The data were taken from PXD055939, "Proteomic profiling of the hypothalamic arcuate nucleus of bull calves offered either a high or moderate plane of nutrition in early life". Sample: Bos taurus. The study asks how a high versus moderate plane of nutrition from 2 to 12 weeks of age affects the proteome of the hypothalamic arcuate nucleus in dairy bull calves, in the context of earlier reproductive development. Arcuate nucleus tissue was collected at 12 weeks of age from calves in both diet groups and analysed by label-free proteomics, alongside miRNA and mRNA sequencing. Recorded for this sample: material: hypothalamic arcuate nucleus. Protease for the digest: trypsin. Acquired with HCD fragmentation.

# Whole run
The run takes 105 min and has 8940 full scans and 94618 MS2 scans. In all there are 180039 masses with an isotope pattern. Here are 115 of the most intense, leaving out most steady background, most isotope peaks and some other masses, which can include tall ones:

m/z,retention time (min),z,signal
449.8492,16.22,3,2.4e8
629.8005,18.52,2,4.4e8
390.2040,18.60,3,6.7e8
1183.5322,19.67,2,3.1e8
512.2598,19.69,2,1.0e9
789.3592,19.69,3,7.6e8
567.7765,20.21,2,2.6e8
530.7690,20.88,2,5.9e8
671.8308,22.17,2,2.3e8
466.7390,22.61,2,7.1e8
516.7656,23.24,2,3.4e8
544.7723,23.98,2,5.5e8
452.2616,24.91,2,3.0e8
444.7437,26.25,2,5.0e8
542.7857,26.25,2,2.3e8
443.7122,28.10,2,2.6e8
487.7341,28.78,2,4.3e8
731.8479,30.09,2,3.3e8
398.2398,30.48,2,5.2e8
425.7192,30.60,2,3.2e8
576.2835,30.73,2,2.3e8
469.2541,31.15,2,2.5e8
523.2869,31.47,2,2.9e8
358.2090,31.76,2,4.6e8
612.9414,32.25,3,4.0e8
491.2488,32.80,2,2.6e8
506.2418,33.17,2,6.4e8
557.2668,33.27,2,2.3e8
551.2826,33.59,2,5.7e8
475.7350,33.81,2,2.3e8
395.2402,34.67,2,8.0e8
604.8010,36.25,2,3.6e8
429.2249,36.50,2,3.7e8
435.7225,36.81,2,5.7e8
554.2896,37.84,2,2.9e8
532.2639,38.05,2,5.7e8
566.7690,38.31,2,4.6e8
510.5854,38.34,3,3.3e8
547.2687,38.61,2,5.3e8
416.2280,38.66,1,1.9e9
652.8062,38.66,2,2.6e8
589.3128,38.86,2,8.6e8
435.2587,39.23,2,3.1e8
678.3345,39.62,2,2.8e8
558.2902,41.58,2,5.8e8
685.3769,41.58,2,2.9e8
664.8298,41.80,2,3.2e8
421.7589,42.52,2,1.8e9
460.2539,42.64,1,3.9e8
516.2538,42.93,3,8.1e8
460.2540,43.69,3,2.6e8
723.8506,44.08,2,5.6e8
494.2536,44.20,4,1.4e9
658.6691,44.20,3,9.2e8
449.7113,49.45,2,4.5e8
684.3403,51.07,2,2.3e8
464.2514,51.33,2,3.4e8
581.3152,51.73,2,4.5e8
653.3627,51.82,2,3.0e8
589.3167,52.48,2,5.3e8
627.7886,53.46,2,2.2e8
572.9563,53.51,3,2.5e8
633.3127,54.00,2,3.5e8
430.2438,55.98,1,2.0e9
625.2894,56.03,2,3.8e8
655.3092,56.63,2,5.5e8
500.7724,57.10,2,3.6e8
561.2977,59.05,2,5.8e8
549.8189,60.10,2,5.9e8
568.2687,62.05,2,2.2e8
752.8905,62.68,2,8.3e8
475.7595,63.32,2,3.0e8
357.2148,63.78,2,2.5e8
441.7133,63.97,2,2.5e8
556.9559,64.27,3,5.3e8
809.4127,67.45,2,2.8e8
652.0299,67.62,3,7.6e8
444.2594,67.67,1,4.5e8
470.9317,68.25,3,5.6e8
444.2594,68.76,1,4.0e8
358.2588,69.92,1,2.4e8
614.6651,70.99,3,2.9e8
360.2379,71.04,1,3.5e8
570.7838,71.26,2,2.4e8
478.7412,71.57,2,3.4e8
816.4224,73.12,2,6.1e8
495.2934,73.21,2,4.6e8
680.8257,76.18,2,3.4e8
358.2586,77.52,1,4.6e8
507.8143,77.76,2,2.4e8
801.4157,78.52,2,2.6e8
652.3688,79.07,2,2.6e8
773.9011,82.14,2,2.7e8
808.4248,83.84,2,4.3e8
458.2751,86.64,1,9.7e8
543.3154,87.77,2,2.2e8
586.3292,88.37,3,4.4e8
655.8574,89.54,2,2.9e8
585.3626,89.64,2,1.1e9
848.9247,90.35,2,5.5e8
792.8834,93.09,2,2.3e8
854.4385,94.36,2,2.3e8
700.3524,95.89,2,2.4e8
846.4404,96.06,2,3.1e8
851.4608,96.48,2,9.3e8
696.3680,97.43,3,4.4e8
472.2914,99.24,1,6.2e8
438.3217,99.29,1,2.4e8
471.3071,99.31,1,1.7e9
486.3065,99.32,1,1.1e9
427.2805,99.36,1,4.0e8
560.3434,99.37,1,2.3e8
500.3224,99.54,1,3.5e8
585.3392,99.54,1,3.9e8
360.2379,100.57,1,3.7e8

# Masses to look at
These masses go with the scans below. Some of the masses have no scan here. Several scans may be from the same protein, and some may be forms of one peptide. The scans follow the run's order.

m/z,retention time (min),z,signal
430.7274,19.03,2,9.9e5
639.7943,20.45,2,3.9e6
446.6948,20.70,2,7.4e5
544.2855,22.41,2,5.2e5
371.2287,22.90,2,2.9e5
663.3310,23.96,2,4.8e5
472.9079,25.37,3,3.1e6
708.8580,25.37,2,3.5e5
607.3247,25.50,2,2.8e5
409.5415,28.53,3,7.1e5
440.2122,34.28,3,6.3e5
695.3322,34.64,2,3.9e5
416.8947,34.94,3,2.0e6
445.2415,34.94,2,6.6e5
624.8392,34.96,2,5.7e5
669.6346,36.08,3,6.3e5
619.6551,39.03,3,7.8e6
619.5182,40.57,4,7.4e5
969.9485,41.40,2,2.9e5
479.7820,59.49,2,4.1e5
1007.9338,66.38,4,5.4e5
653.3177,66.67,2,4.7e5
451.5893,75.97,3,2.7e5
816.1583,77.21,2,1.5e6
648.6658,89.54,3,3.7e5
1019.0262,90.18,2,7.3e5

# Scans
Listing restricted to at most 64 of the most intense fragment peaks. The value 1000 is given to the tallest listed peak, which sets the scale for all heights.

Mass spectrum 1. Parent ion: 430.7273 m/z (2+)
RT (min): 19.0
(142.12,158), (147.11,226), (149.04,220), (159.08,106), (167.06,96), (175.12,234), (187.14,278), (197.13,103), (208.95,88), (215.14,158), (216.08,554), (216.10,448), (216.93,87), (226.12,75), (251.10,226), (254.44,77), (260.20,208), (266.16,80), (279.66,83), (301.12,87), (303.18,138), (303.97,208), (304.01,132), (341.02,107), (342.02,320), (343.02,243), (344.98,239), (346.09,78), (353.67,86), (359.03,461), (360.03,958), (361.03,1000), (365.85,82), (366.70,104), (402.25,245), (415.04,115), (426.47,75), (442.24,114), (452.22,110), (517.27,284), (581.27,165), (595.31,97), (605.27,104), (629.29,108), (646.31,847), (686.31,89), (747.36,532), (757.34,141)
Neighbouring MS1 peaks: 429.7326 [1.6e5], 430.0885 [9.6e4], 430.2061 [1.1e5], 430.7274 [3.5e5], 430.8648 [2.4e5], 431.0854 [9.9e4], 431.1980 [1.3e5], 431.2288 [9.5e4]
Fragment annotation: y1 175.12 | y2 303.18 | y3 402.25 | y4 517.27 | y5 646.31 | y6 747.36 | b2 215.14 | y5-NH3 629.29 | b2-H2O 197.13 | a2 187.14
Peptide: LTEDVQR [0.99]
Protein: EMILIN-1 (EMILIN1, E1BLS8)

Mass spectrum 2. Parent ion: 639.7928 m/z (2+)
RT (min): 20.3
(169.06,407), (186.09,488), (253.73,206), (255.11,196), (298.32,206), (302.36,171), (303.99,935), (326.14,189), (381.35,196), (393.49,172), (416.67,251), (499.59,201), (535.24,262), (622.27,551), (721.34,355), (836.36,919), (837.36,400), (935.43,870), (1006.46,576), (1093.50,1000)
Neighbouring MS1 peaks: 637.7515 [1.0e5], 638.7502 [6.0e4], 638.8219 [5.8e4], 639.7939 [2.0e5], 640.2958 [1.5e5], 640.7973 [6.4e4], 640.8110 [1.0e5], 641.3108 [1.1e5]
Fragment annotation: y5 535.24 | y6 622.27 | y7 721.34 | y8 836.36 | y9 935.43 | y11 1093.50 | b2 186.09 | b2-NH3 169.06 | b3-H2O 255.11 | b4-H2O 326.14
Peptide: GQSAVDVSGDESK [0.99]
Protein: Craniofacial development protein 2 (CFDP2, O02751)

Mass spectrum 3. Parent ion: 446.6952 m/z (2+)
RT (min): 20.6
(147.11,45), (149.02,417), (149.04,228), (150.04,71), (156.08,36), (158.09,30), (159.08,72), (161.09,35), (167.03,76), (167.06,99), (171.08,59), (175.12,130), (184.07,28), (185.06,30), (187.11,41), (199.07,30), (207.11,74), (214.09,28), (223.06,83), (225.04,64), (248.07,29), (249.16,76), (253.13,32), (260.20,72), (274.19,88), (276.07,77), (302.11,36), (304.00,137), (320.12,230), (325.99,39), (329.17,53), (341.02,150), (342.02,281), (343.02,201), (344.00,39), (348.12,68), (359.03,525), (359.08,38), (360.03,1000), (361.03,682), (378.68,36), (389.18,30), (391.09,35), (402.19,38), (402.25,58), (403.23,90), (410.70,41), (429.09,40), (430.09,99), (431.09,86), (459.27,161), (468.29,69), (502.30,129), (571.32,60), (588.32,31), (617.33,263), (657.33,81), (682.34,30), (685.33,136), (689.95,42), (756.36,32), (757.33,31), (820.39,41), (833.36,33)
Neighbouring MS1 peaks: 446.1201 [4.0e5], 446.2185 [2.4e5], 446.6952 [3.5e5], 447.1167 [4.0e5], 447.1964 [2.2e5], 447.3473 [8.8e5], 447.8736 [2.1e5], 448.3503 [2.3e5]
Fragment annotation: y1 175.12 | y2 274.19 | y3 403.23 | y4 502.30 | y5 617.33 | y6++ 389.18 | b2 276.07 | b3 391.09 | y1-NH3 158.09 | a2 248.07
Peptide: DC(cam)DVEVR [0.90]
Protein: Bis(5'-nucleosyl)-tetraphosphatase [asymmetrical] (NUDT2, Q29RJ1)

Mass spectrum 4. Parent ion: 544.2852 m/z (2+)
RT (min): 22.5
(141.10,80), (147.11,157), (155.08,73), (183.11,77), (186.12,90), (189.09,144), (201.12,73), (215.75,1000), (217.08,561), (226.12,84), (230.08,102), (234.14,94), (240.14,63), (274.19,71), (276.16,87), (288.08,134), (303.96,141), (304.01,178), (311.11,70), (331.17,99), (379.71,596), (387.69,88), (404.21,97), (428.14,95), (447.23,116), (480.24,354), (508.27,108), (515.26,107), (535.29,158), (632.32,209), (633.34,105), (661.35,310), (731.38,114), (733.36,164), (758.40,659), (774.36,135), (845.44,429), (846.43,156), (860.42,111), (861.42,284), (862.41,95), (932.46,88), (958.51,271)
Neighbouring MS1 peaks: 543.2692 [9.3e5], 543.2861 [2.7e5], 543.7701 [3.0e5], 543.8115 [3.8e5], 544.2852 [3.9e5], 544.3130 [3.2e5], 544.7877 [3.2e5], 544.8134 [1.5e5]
Fragment annotation: y1 147.11 | y6 661.35 | y7 758.40 | y7++ 379.71 | b2 217.08 | a2 189.09
Peptide: SELPPSTQTK [0.70]
Protein: Craniofacial development protein 2 (CFDP2, O02751), if the peptide is right

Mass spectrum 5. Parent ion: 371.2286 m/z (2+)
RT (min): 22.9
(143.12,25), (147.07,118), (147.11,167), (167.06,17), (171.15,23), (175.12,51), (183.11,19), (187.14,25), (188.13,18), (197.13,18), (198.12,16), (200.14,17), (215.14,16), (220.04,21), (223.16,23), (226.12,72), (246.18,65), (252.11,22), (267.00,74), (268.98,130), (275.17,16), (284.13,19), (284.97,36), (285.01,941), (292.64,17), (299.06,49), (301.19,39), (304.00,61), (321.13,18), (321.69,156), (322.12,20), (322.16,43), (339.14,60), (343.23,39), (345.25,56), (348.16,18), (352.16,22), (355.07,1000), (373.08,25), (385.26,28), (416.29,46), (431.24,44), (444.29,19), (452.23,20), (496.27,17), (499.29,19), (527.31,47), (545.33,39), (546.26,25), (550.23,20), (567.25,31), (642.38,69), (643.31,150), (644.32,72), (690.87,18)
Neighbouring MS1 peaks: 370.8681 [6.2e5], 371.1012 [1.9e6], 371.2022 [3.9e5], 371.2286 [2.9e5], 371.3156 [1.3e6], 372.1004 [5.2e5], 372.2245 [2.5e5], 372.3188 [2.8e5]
Fragment annotation: y1 147.11 | y2 246.18 | y3 343.23 | y4 444.29 | y5 545.33 | y6 642.38 | y6++ 321.69 | b2 197.13 | b5 496.27
Peptide: VPTTPVK [0.90]
Protein: TBC1 domain family member 22A (TBC1D22A, A0A3Q1M7I1)

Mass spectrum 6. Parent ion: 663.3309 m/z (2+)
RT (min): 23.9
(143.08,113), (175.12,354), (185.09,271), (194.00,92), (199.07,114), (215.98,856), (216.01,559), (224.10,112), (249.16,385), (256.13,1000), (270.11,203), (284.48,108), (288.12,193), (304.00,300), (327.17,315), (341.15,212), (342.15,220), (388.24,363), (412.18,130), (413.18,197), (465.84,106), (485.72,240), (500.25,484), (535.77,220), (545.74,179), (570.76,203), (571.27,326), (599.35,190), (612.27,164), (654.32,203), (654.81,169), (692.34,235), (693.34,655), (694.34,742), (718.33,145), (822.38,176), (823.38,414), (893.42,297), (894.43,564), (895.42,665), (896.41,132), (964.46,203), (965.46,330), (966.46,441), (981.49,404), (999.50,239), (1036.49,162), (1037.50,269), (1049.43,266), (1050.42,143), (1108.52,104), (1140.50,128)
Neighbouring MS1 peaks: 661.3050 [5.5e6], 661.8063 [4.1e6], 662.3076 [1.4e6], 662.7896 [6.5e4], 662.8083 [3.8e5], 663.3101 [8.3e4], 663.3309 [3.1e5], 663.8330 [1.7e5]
Fragment annotation: y1 175.12 | y3 388.24 | y10 999.50 | y10++ 500.25 | y11++ 535.77 | b2 185.09 | b3 256.13 | b4 327.17 | b9 694.34 | b10 823.38 | y10-H2O 981.49 | precursor-H2O++ 654.32 | precursor-NH3++ 654.81
Peptide: (ac)-AAAAPAAAGEDGRR [0.99]
Protein: Rab GTPase-binding effector protein 2 (RABEP2, A4FUG8)

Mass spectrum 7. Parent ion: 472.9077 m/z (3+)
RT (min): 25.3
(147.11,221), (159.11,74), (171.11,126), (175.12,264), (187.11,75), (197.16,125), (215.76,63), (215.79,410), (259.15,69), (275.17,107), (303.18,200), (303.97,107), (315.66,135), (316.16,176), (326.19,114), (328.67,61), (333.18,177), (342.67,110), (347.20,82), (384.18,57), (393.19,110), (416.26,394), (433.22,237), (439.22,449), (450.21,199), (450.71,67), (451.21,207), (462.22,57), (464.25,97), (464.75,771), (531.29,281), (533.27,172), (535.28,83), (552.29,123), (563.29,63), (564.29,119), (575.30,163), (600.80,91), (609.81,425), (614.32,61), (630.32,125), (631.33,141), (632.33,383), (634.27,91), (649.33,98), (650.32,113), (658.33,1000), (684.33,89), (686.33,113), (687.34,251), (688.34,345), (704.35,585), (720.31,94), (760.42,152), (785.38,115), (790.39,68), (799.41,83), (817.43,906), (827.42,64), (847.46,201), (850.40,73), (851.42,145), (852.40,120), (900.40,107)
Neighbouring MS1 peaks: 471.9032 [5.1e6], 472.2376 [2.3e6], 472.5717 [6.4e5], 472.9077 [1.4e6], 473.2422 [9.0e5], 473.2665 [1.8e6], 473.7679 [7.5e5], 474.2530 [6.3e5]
Fragment annotation: y1 175.12 | y2 303.18 | y3 416.26 | y4 531.29 | y5 632.33 | y9++ 552.29 | y10++ 609.81 | y11++ 658.33 | y11+++ 439.22 | b6++ 328.67 | b7 785.38 | b7++ 393.19 | y5-H2O 614.32 | y10-H2O++ 600.80 | y11-H2O++ 649.33 | b7-H2O++ 384.18 | a2 171.11 | internal-PDRVSE 684.33
Peptide: TPDRVSETDIQR [0.99]
Protein: Neuroendocrine protein 7B2 (SCG5, Q2HJG0)

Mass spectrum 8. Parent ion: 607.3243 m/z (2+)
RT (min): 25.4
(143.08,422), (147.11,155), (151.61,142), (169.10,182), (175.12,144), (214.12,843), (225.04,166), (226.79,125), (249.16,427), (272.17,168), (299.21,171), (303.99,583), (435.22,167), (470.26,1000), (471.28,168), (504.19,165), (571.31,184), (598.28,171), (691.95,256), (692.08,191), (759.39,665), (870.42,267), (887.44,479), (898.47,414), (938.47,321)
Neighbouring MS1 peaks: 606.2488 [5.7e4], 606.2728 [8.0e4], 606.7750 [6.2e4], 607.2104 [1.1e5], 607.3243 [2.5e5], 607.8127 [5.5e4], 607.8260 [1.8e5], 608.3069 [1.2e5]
Fragment annotation: y1 147.11 | y4 470.26 | y5 571.31 | y8 887.44 | b2 143.08 | b3 214.12 | y8-NH3 870.42 | y8-H2O++ 435.22
Peptide: AAALQSTTPPEK [0.99]
Protein: Dystrophin (DMD, A0AAA9T1N8)

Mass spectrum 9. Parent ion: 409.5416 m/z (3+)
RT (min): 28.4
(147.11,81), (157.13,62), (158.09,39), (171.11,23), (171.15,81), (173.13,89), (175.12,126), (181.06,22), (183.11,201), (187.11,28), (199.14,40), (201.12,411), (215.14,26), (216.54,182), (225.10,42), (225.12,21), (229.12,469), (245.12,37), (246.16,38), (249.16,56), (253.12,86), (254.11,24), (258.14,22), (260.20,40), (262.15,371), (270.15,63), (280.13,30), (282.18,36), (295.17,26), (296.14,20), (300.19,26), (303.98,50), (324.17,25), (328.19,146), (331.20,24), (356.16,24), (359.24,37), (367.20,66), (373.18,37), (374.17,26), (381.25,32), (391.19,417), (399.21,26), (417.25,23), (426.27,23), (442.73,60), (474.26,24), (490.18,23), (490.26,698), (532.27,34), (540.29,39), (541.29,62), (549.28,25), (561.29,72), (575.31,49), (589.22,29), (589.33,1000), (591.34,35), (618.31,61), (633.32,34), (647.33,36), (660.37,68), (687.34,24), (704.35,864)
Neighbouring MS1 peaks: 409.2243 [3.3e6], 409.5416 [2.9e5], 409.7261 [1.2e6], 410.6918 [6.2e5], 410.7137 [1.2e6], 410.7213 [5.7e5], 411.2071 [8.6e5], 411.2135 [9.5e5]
Fragment annotation: y1 175.12 | y2 246.16 | y3 359.24 | y4 474.26 | y5 561.29 | y6 660.37 | y7++ 399.21 | y8++ 442.73 | y10++ 549.28 | y1-NH3 158.09 | y10-H2O++ 540.29
Peptide: ENVSHVSDLAR [0.90]
Protein: Dystrophin (DMD, A0AAA9T1N8)

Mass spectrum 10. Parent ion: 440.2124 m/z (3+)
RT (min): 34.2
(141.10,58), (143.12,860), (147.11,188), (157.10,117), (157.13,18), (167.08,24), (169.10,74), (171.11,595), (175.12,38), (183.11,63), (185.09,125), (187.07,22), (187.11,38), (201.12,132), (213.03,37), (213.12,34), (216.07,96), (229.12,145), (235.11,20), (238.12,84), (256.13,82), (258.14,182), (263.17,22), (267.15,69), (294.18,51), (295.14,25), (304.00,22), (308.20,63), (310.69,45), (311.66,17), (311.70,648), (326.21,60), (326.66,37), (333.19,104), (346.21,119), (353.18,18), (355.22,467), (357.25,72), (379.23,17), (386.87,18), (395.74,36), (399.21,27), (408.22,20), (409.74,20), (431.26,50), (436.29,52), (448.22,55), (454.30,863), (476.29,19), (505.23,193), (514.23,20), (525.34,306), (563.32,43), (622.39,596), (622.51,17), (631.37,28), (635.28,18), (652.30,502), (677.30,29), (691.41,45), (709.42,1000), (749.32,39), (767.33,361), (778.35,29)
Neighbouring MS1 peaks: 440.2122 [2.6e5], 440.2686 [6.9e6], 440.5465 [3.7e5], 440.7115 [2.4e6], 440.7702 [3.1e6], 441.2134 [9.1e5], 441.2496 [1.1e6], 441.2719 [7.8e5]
Fragment annotation: y1 175.12 | y3 399.21 | y4 514.23 | y5 677.30 | y6 778.35 | y10+++ 386.87
Peptide: C(cam)PAVLTYDHSR [0.90]
Protein: Protein tyrosine phosphatase receptor type N2 (PTPRN2, F1MDF8)
Probably co-isolated: IDFGDSAR/2 at m/z 440.71, with b2 229.12 | y3 333.19 | y4 448.22 | y5 505.23 | y6 652.30 | y7 767.33

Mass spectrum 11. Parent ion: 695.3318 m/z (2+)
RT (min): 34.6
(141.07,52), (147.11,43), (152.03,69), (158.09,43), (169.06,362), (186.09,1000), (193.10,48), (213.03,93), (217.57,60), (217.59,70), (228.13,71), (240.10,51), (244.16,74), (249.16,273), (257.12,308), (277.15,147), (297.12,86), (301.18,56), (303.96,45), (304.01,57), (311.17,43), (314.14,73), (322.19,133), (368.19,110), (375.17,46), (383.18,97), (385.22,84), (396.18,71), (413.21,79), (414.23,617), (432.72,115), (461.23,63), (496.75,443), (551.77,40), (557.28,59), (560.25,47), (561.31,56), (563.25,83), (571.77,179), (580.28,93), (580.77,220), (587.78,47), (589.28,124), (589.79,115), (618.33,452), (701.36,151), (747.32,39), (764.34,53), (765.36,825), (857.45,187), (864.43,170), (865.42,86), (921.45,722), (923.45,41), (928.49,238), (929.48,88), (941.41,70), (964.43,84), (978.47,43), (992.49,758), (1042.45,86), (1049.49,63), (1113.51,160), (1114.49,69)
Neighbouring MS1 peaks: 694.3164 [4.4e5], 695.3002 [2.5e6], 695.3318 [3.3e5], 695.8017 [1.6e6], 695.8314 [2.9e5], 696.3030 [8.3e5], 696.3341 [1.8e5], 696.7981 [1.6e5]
Fragment annotation: y1 147.11 | y9 941.41 | y10 1042.45 | y11 1113.51 | b2 277.15 | y10-CH4SO 978.47 | b9-H2O 964.43 | a2 249.16
Peptide: YLATSDM(ox)LASSSK [0.90]
Protein: Endoplasmic reticulum metallopeptidase 1 (ERMP1, F1MI95)

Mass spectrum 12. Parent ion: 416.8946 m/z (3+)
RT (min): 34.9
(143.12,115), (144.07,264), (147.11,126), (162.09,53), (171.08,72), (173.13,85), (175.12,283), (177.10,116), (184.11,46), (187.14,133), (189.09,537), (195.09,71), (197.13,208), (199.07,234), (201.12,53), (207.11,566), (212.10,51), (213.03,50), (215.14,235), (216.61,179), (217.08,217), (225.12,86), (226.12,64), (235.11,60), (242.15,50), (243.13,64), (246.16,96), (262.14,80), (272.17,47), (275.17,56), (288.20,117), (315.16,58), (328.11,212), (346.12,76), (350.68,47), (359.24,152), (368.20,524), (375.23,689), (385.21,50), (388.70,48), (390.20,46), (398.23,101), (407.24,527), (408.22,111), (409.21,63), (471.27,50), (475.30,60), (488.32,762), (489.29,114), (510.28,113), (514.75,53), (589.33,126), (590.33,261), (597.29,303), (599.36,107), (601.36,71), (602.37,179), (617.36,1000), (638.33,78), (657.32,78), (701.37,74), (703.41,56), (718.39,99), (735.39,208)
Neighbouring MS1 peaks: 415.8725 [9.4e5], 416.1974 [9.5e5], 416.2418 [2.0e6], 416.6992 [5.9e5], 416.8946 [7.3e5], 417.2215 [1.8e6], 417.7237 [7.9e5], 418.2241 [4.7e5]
Fragment annotation: y1 175.12 | y2 272.17 | y4 510.28 | y5 638.33 | y6 735.39 | y6++ 368.20 | b2 243.13 | b2-H2O 225.12 | a2 215.14
Peptide: ELASLPQTHPR [0.99]
Protein: Protein tyrosine phosphatase receptor type N2 (PTPRN2, F1MDF8)

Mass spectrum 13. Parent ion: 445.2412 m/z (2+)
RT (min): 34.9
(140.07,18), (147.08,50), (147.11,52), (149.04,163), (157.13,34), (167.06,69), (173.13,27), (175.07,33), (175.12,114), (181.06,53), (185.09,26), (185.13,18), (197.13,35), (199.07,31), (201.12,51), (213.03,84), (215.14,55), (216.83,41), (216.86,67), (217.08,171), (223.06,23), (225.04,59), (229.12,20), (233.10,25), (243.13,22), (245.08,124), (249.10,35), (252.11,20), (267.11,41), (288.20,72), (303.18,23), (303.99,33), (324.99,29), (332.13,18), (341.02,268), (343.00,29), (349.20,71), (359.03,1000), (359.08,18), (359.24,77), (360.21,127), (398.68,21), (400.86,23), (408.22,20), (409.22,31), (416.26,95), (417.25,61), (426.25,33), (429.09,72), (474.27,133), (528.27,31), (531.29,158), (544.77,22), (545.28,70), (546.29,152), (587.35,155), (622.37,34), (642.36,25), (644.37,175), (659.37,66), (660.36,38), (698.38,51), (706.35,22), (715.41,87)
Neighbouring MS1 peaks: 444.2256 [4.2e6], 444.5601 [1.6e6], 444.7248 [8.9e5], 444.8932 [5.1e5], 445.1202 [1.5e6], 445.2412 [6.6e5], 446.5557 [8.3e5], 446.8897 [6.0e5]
Fragment annotation: y1 175.12 | y2 288.20 | y3 359.24 | y4 474.27 | y5 587.35 | y6 715.41 | b2 175.07 | y6-NH3 698.38 | y6-H2O++ 349.20 | a2 147.08
Peptide: SSQLDALR [0.99]
Protein: Endoplasmic reticulum metallopeptidase 1 (ERMP1, F1MI95)

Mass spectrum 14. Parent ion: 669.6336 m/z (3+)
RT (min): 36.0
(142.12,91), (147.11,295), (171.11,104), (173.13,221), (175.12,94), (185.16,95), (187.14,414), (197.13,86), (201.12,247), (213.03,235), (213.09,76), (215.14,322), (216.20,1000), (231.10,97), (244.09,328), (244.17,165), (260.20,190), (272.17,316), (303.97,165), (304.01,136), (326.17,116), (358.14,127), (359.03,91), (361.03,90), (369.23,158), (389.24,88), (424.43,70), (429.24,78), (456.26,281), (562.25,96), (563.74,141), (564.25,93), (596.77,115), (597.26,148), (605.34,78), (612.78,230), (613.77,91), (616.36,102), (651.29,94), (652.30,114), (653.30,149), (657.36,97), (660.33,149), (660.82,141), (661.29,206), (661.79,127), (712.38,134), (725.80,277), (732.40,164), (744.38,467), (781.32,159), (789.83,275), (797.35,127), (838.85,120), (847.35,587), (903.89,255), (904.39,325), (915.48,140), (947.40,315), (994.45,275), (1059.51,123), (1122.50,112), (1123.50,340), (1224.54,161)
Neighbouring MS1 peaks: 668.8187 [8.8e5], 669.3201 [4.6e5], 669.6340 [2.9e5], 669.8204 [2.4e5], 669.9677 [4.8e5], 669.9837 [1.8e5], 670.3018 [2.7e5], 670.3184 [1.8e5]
Fragment annotation: y1 175.12 | y11++ 596.77 | y12++ 661.29 | y13++ 725.80 | y14++ 789.83 | y15++ 847.35 | y16++ 903.89 | y17++ 947.40 | b2 201.12 | b4 429.24 | y14-NH3++ 781.32 | y15-NH3++ 838.85 | a2 173.13 | y11++ isotope 597.26 | y16++ isotope 904.39
Peptide: LSLDQEEEEDASRESGGR [0.90]
Protein: Craniofacial development protein 2 (CFDP2, O02751)

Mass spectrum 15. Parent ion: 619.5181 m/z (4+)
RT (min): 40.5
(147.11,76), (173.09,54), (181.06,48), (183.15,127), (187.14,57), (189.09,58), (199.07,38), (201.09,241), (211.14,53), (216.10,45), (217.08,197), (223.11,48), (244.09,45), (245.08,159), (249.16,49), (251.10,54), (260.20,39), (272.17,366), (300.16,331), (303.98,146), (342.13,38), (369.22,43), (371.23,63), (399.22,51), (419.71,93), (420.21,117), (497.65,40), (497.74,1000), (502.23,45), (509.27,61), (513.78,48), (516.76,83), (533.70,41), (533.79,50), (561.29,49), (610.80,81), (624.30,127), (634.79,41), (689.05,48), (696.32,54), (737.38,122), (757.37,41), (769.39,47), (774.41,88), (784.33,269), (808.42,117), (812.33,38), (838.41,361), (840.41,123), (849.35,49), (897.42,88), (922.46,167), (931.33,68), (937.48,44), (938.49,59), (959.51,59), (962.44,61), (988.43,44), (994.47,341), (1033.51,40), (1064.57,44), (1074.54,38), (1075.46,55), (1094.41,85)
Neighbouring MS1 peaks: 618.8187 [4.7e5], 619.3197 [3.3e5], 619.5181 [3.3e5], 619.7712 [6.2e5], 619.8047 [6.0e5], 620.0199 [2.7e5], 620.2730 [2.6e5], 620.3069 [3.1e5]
Fragment annotation: y2 272.17 | y11++ 634.79 | b2 217.08 | b9 931.33 | b10 1094.41 | b2-H2O 199.07 | a2 189.09
Peptide: SENSHSSSDYINASPIM(ox)DHDPR [0.60]
Protein: Protein tyrosine phosphatase receptor type N2 (PTPRN2, F1MDF8), if the peptide is right
Probably co-isolated: TSQNALDFNTK/2 at m/z 619.80, with y1 147.11 | b5 502.23 | y4 509.27 | y5 624.30 | y6 737.38 | y7 808.42 | y8 922.46

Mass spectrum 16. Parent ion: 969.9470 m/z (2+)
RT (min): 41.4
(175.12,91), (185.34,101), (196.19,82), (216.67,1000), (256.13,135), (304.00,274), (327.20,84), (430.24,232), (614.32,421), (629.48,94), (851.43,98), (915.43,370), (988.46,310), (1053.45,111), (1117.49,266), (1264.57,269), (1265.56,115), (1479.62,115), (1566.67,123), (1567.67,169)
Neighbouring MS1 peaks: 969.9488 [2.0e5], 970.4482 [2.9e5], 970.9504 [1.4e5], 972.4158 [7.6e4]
Fragment annotation: y1 175.12 | y4 430.24 | y6 614.32 | y9 915.43 | y11 1117.49 | y12 1264.57 | y15 1566.67 | b3-H2O 256.13 | y15 isotope 1567.67
Peptide: VSSVSSQFSDGPM(ox)PSPSAR [0.90]
Protein: Protein tyrosine phosphatase receptor type N2 (PTPRN2, F1MDF8)

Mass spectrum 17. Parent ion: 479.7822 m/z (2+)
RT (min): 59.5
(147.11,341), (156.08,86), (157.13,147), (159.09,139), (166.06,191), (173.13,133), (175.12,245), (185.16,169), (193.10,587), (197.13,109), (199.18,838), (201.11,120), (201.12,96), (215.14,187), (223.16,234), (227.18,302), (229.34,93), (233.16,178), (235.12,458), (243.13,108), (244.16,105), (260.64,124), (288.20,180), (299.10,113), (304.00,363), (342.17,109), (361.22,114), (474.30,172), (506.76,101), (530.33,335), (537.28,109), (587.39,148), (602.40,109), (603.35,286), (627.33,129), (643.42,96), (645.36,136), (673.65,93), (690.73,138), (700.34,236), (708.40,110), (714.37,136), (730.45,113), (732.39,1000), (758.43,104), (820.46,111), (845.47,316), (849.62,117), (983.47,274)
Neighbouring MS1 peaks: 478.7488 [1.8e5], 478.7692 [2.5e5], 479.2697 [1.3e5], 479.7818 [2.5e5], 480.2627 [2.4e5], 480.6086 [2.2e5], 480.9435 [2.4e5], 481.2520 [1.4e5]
Fragment annotation: y1 175.12 | y3 361.22 | y4 474.30 | y5 603.35 | y6 732.39 | y7 845.47 | b2 227.18 | y6-H2O 714.37 | a2 199.18
Peptide: LLEELVSR [0.99]
Protein: TBC1 domain family member 22A (TBC1D22A, A0A3Q1M7I1)

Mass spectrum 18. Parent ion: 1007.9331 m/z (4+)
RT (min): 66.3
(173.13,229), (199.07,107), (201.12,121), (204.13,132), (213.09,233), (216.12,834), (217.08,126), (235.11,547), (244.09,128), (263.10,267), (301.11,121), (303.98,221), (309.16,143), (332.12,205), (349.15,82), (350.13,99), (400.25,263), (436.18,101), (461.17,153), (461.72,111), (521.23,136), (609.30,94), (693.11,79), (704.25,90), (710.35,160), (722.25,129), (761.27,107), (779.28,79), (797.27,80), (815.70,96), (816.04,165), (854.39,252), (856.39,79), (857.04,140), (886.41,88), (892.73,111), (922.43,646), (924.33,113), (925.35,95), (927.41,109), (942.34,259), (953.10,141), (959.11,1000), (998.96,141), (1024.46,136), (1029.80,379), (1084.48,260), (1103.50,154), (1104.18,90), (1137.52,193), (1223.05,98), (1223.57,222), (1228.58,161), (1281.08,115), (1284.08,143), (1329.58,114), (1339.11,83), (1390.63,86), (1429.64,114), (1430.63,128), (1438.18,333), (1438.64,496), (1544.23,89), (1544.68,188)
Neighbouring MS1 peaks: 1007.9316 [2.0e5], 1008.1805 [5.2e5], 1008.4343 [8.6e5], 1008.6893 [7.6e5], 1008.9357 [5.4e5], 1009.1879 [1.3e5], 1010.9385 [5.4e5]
Fragment annotation: y5 609.30 | y6 710.35 | y8 922.43 | y8++ 461.72 | y10 1137.52 | b2 263.10 | b3 350.13 | b6 722.25 | b7 779.28 | b8 942.34 | y4-NH3 521.23 | b4-H2O 461.17 | b6-H2O 704.25 | b7-H2O 761.27 | b8-H2O 924.33 | a2 235.11 | internal-DQG 301.11 | internal-PPN 309.16
Peptide: DFSEDQGYPDPPNPC(cam)PVGKTDDGC(cam)LENTPDTAEFSR with an M+1 precursor [0.85]
Protein: Neuroendocrine protein 7B2 (SCG5, Q2HJG0)

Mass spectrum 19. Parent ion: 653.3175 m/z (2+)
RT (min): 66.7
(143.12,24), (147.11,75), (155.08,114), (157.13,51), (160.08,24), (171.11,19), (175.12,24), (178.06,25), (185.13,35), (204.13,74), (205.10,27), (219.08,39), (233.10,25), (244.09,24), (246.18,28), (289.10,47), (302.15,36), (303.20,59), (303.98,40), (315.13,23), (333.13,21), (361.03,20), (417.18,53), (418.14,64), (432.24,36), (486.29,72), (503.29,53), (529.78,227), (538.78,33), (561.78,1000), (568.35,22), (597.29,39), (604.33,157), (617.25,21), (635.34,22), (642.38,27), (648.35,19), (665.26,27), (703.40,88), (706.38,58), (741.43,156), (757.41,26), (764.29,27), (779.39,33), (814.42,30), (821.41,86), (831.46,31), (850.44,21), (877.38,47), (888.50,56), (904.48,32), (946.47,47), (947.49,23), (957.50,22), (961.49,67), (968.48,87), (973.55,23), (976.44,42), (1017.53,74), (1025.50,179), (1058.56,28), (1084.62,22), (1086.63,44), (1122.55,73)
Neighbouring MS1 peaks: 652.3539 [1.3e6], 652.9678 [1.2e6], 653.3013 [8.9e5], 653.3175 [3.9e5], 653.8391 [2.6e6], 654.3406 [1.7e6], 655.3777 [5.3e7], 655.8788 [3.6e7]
Fragment annotation: y1 175.12 | y7 741.43 | y8 888.50 | y9 1017.53 | b2 289.10 | b3 418.14
Peptide: C(cam)QEFPAVDALR [0.90]
Protein: Protein tyrosine phosphatase receptor type N2 (PTPRN2, F1MDF8)
Probably co-isolated: MTDSFTEQADQVTAEVGK/3 at m/z 652.97, with y1 147.11 | y2 204.13 | b2 233.10 | y3 303.20 | y4 432.24 | y6 604.33 | y7 703.40 | y8 831.46

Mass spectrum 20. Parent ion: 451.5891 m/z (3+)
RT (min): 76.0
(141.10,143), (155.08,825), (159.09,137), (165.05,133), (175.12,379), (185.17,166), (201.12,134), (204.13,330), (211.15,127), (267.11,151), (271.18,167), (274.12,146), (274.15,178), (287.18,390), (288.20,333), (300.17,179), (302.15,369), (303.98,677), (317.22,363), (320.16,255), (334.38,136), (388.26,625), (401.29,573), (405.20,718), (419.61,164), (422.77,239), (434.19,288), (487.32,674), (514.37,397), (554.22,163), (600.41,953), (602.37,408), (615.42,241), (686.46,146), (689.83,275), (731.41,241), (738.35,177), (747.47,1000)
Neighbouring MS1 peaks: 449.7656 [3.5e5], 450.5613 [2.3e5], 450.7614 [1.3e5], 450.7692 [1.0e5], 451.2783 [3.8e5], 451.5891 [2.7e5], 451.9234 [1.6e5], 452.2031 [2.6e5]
Fragment annotation: y1 175.12 | y2 288.20 | y3 401.29 | y4 514.37 | y5 615.42 | y6 686.46 | b5 554.22 | b7 738.35 | y2-NH3 271.18
Peptide: AEEHSIATLLLR [0.99]
Protein: NudC domain-containing protein 1 (NUDCD1, E1BLF7)
Probably co-isolated: GPFLVALGK/2 at m/z 451.28, with b2 155.08 | y2 204.13 | b3 302.15 | y3 317.22 | y4 388.26 | y5 487.32 | y6 600.41 | y7 747.47

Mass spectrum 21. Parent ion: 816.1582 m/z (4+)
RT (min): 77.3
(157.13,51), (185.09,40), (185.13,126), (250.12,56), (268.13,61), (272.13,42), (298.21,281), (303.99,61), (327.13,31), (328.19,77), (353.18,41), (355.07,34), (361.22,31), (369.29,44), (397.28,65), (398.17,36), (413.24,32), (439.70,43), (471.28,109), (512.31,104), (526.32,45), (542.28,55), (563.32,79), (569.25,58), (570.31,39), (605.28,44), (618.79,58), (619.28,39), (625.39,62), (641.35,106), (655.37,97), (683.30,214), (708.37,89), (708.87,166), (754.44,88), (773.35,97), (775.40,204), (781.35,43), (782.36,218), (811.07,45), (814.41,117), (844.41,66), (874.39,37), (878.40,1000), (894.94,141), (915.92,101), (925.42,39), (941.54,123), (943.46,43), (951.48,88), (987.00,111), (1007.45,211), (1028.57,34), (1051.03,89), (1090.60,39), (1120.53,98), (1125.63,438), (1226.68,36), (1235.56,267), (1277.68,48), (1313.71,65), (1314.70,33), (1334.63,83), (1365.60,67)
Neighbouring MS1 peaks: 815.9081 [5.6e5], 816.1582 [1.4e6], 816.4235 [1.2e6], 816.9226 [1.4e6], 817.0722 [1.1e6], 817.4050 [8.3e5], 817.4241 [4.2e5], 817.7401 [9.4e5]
Fragment annotation: y9 941.54 | y9++ 471.28 | y10 1028.57 | y11 1125.63 | y11++ 563.32 | y12 1226.68 | y13 1313.71 | b2 272.13 | b7++ 398.17 | b11++ 569.25 | b12++ 618.79 | b13 1365.60 | b13++ 683.30 | b15++ 782.36 | b17++ 874.39 | b15-H2O++ 773.35 | b18-H2O++ 915.92 | internal-LLGL 397.28 | internal-ADLL 413.24
Peptide: RDPSSHDIN(deam)GGVEPTPSTVSTPSPSADLLGLR with an M+1 precursor [0.90]
Protein: AP-2 complex subunit alpha (AP2A1, A0A3Q1LVF9)

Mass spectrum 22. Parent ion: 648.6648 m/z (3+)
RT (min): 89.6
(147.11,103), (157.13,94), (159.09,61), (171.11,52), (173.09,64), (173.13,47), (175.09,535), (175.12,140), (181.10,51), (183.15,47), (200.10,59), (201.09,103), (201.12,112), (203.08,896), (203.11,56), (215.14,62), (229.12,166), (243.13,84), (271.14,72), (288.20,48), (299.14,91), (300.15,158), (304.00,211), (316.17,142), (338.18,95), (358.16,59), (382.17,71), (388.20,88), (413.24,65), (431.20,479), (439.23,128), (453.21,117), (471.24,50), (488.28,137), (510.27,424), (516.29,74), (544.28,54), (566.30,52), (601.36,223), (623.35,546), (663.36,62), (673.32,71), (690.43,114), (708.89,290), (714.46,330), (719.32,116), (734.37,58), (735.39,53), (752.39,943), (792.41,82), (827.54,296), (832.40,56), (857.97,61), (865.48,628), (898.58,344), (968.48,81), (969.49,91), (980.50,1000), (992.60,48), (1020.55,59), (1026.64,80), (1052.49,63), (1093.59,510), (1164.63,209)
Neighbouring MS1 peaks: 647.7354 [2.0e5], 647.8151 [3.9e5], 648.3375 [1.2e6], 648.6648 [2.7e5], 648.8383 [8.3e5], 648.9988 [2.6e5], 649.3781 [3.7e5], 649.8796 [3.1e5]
Fragment annotation: none made
Peptide: not identified
A peptide near this m/z would explain some peaks: MALDIEIATYR/2 at m/z 648.34, with y1 175.12 | b2 203.08 | b3 316.17 | y2 338.18 | b4 431.20 | y3 439.23 | y4 510.27 | b5 544.28 | y5 623.35 | b6 673.32 | y6 752.39 | y7 865.48 | y8 980.50 | y9 1093.59 | y10 1164.63

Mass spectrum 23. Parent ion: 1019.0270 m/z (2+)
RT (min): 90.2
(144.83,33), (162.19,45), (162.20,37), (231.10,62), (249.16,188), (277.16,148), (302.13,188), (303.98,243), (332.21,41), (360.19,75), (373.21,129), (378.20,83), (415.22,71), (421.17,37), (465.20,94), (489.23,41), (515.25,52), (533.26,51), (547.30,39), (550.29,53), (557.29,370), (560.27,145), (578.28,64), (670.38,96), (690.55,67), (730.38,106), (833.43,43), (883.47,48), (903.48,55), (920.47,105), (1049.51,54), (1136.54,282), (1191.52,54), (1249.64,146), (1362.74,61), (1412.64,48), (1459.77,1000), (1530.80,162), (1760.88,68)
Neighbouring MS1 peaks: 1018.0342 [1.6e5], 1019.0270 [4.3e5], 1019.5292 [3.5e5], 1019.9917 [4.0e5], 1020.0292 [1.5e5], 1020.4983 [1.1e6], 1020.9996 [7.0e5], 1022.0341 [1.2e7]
Fragment annotation: y3 373.21 | y5 557.29 | y6 670.38 | y7 833.43 | y8 920.47 | y9 1049.51 | y10 1136.54 | y11 1249.64 | y13 1459.77 | y13++ 730.38 | y14 1530.80 | y16 1760.88 | b2 277.16 | b3 378.20 | b5 578.28 | b3-H2O 360.19 | b4-H2O 489.23 | b5-H2O 560.27 | a2 249.16 | internal-TE 231.10 | internal-TEA 302.13 | internal-YTEA 465.20
Peptide: LYTEAPLLSESYLPSPEK [0.99]
Protein: Phosphoinositide phospholipase C (PLCL1, A0A3Q1MTC3)

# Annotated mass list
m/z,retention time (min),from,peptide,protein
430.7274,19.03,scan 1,LTEDVQR,EMILIN1
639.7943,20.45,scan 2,GQSAVDVSGDESK,CFDP2
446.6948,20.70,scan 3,DC(cam)DVEVR,NUDT2
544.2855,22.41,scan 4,SELPPSTQTK (uncertain),"CFDP2, if the peptide is right"
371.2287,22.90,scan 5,VPTTPVK,TBC1D22A
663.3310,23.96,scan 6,(ac)-AAAAPAAAGEDGRR,RABEP2
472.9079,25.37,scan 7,TPDRVSETDIQR,SCG5
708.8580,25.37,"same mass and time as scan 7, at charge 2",TPDRVSETDIQR,SCG5
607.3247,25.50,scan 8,AAALQSTTPPEK,DMD
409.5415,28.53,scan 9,ENVSHVSDLAR,DMD
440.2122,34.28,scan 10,C(cam)PAVLTYDHSR,PTPRN2
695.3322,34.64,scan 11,YLATSDM(ox)LASSSK,ERMP1
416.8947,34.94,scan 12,ELASLPQTHPR,PTPRN2
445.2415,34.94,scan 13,SSQLDALR,ERMP1
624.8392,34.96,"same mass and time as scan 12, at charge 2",ELASLPQTHPR,PTPRN2
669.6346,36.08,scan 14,LSLDQEEEEDASRESGGR,CFDP2
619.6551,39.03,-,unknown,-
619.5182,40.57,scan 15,SENSHSSSDYINASPIM(ox)DHDPR (uncertain),"PTPRN2, if the peptide is right"
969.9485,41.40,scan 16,VSSVSSQFSDGPM(ox)PSPSAR,PTPRN2
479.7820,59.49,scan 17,LLEELVSR,TBC1D22A
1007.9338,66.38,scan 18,DFSEDQGYPDPPNPC(cam)PVGKTDDGC(cam)LENTPDTAEFSR with an M+1 precursor,SCG5
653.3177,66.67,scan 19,C(cam)QEFPAVDALR,PTPRN2
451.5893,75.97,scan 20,AEEHSIATLLLR,NUDCD1
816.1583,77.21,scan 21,RDPSSHDIN(deam)GGVEPTPSTVSTPSPSADLLGLR with an M+1 precursor,AP2A1
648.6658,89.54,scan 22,unknown,-
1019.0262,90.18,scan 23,LYTEAPLLSESYLPSPEK,PLCL1

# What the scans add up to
- Scans 2 and 14: 2 peptides of Craniofacial development protein 2 (CFDP2, O02751). These scans cover residues 67-84 and 223-235 of its 592 residues. Scan 4 may belong here too.
- Scans 5 and 17: 2 peptides of TBC1 domain family member 22A (TBC1D22A, A0A3Q1M7I1). These scans cover residues 39-45 and 380-387 of its 567 residues.
- Scans 7 and 18: 2 peptides of Neuroendocrine protein 7B2 (SCG5, Q2HJG0). These scans cover residues 31-42 and 106-141 of its 211 residues.
- Scans 8 and 9: 2 peptides of Dystrophin (DMD, A0AAA9T1N8). These scans cover residues 2061-2072 and 2984-2994 of its 3679 residues.
- Scans 10, 12, 16 and 19: 4 peptides of Protein tyrosine phosphatase receptor type N2 (PTPRN2, F1MDF8). These scans cover residues 60-70, 107-117, 673-691 and 759-769 of its 998 residues. Scan 15 may belong here too.
- Scans 11 and 13: 2 peptides of Endoplasmic reticulum metallopeptidase 1 (ERMP1, F1MI95). These scans cover residues 385-397 and 880-887 of its 908 residues.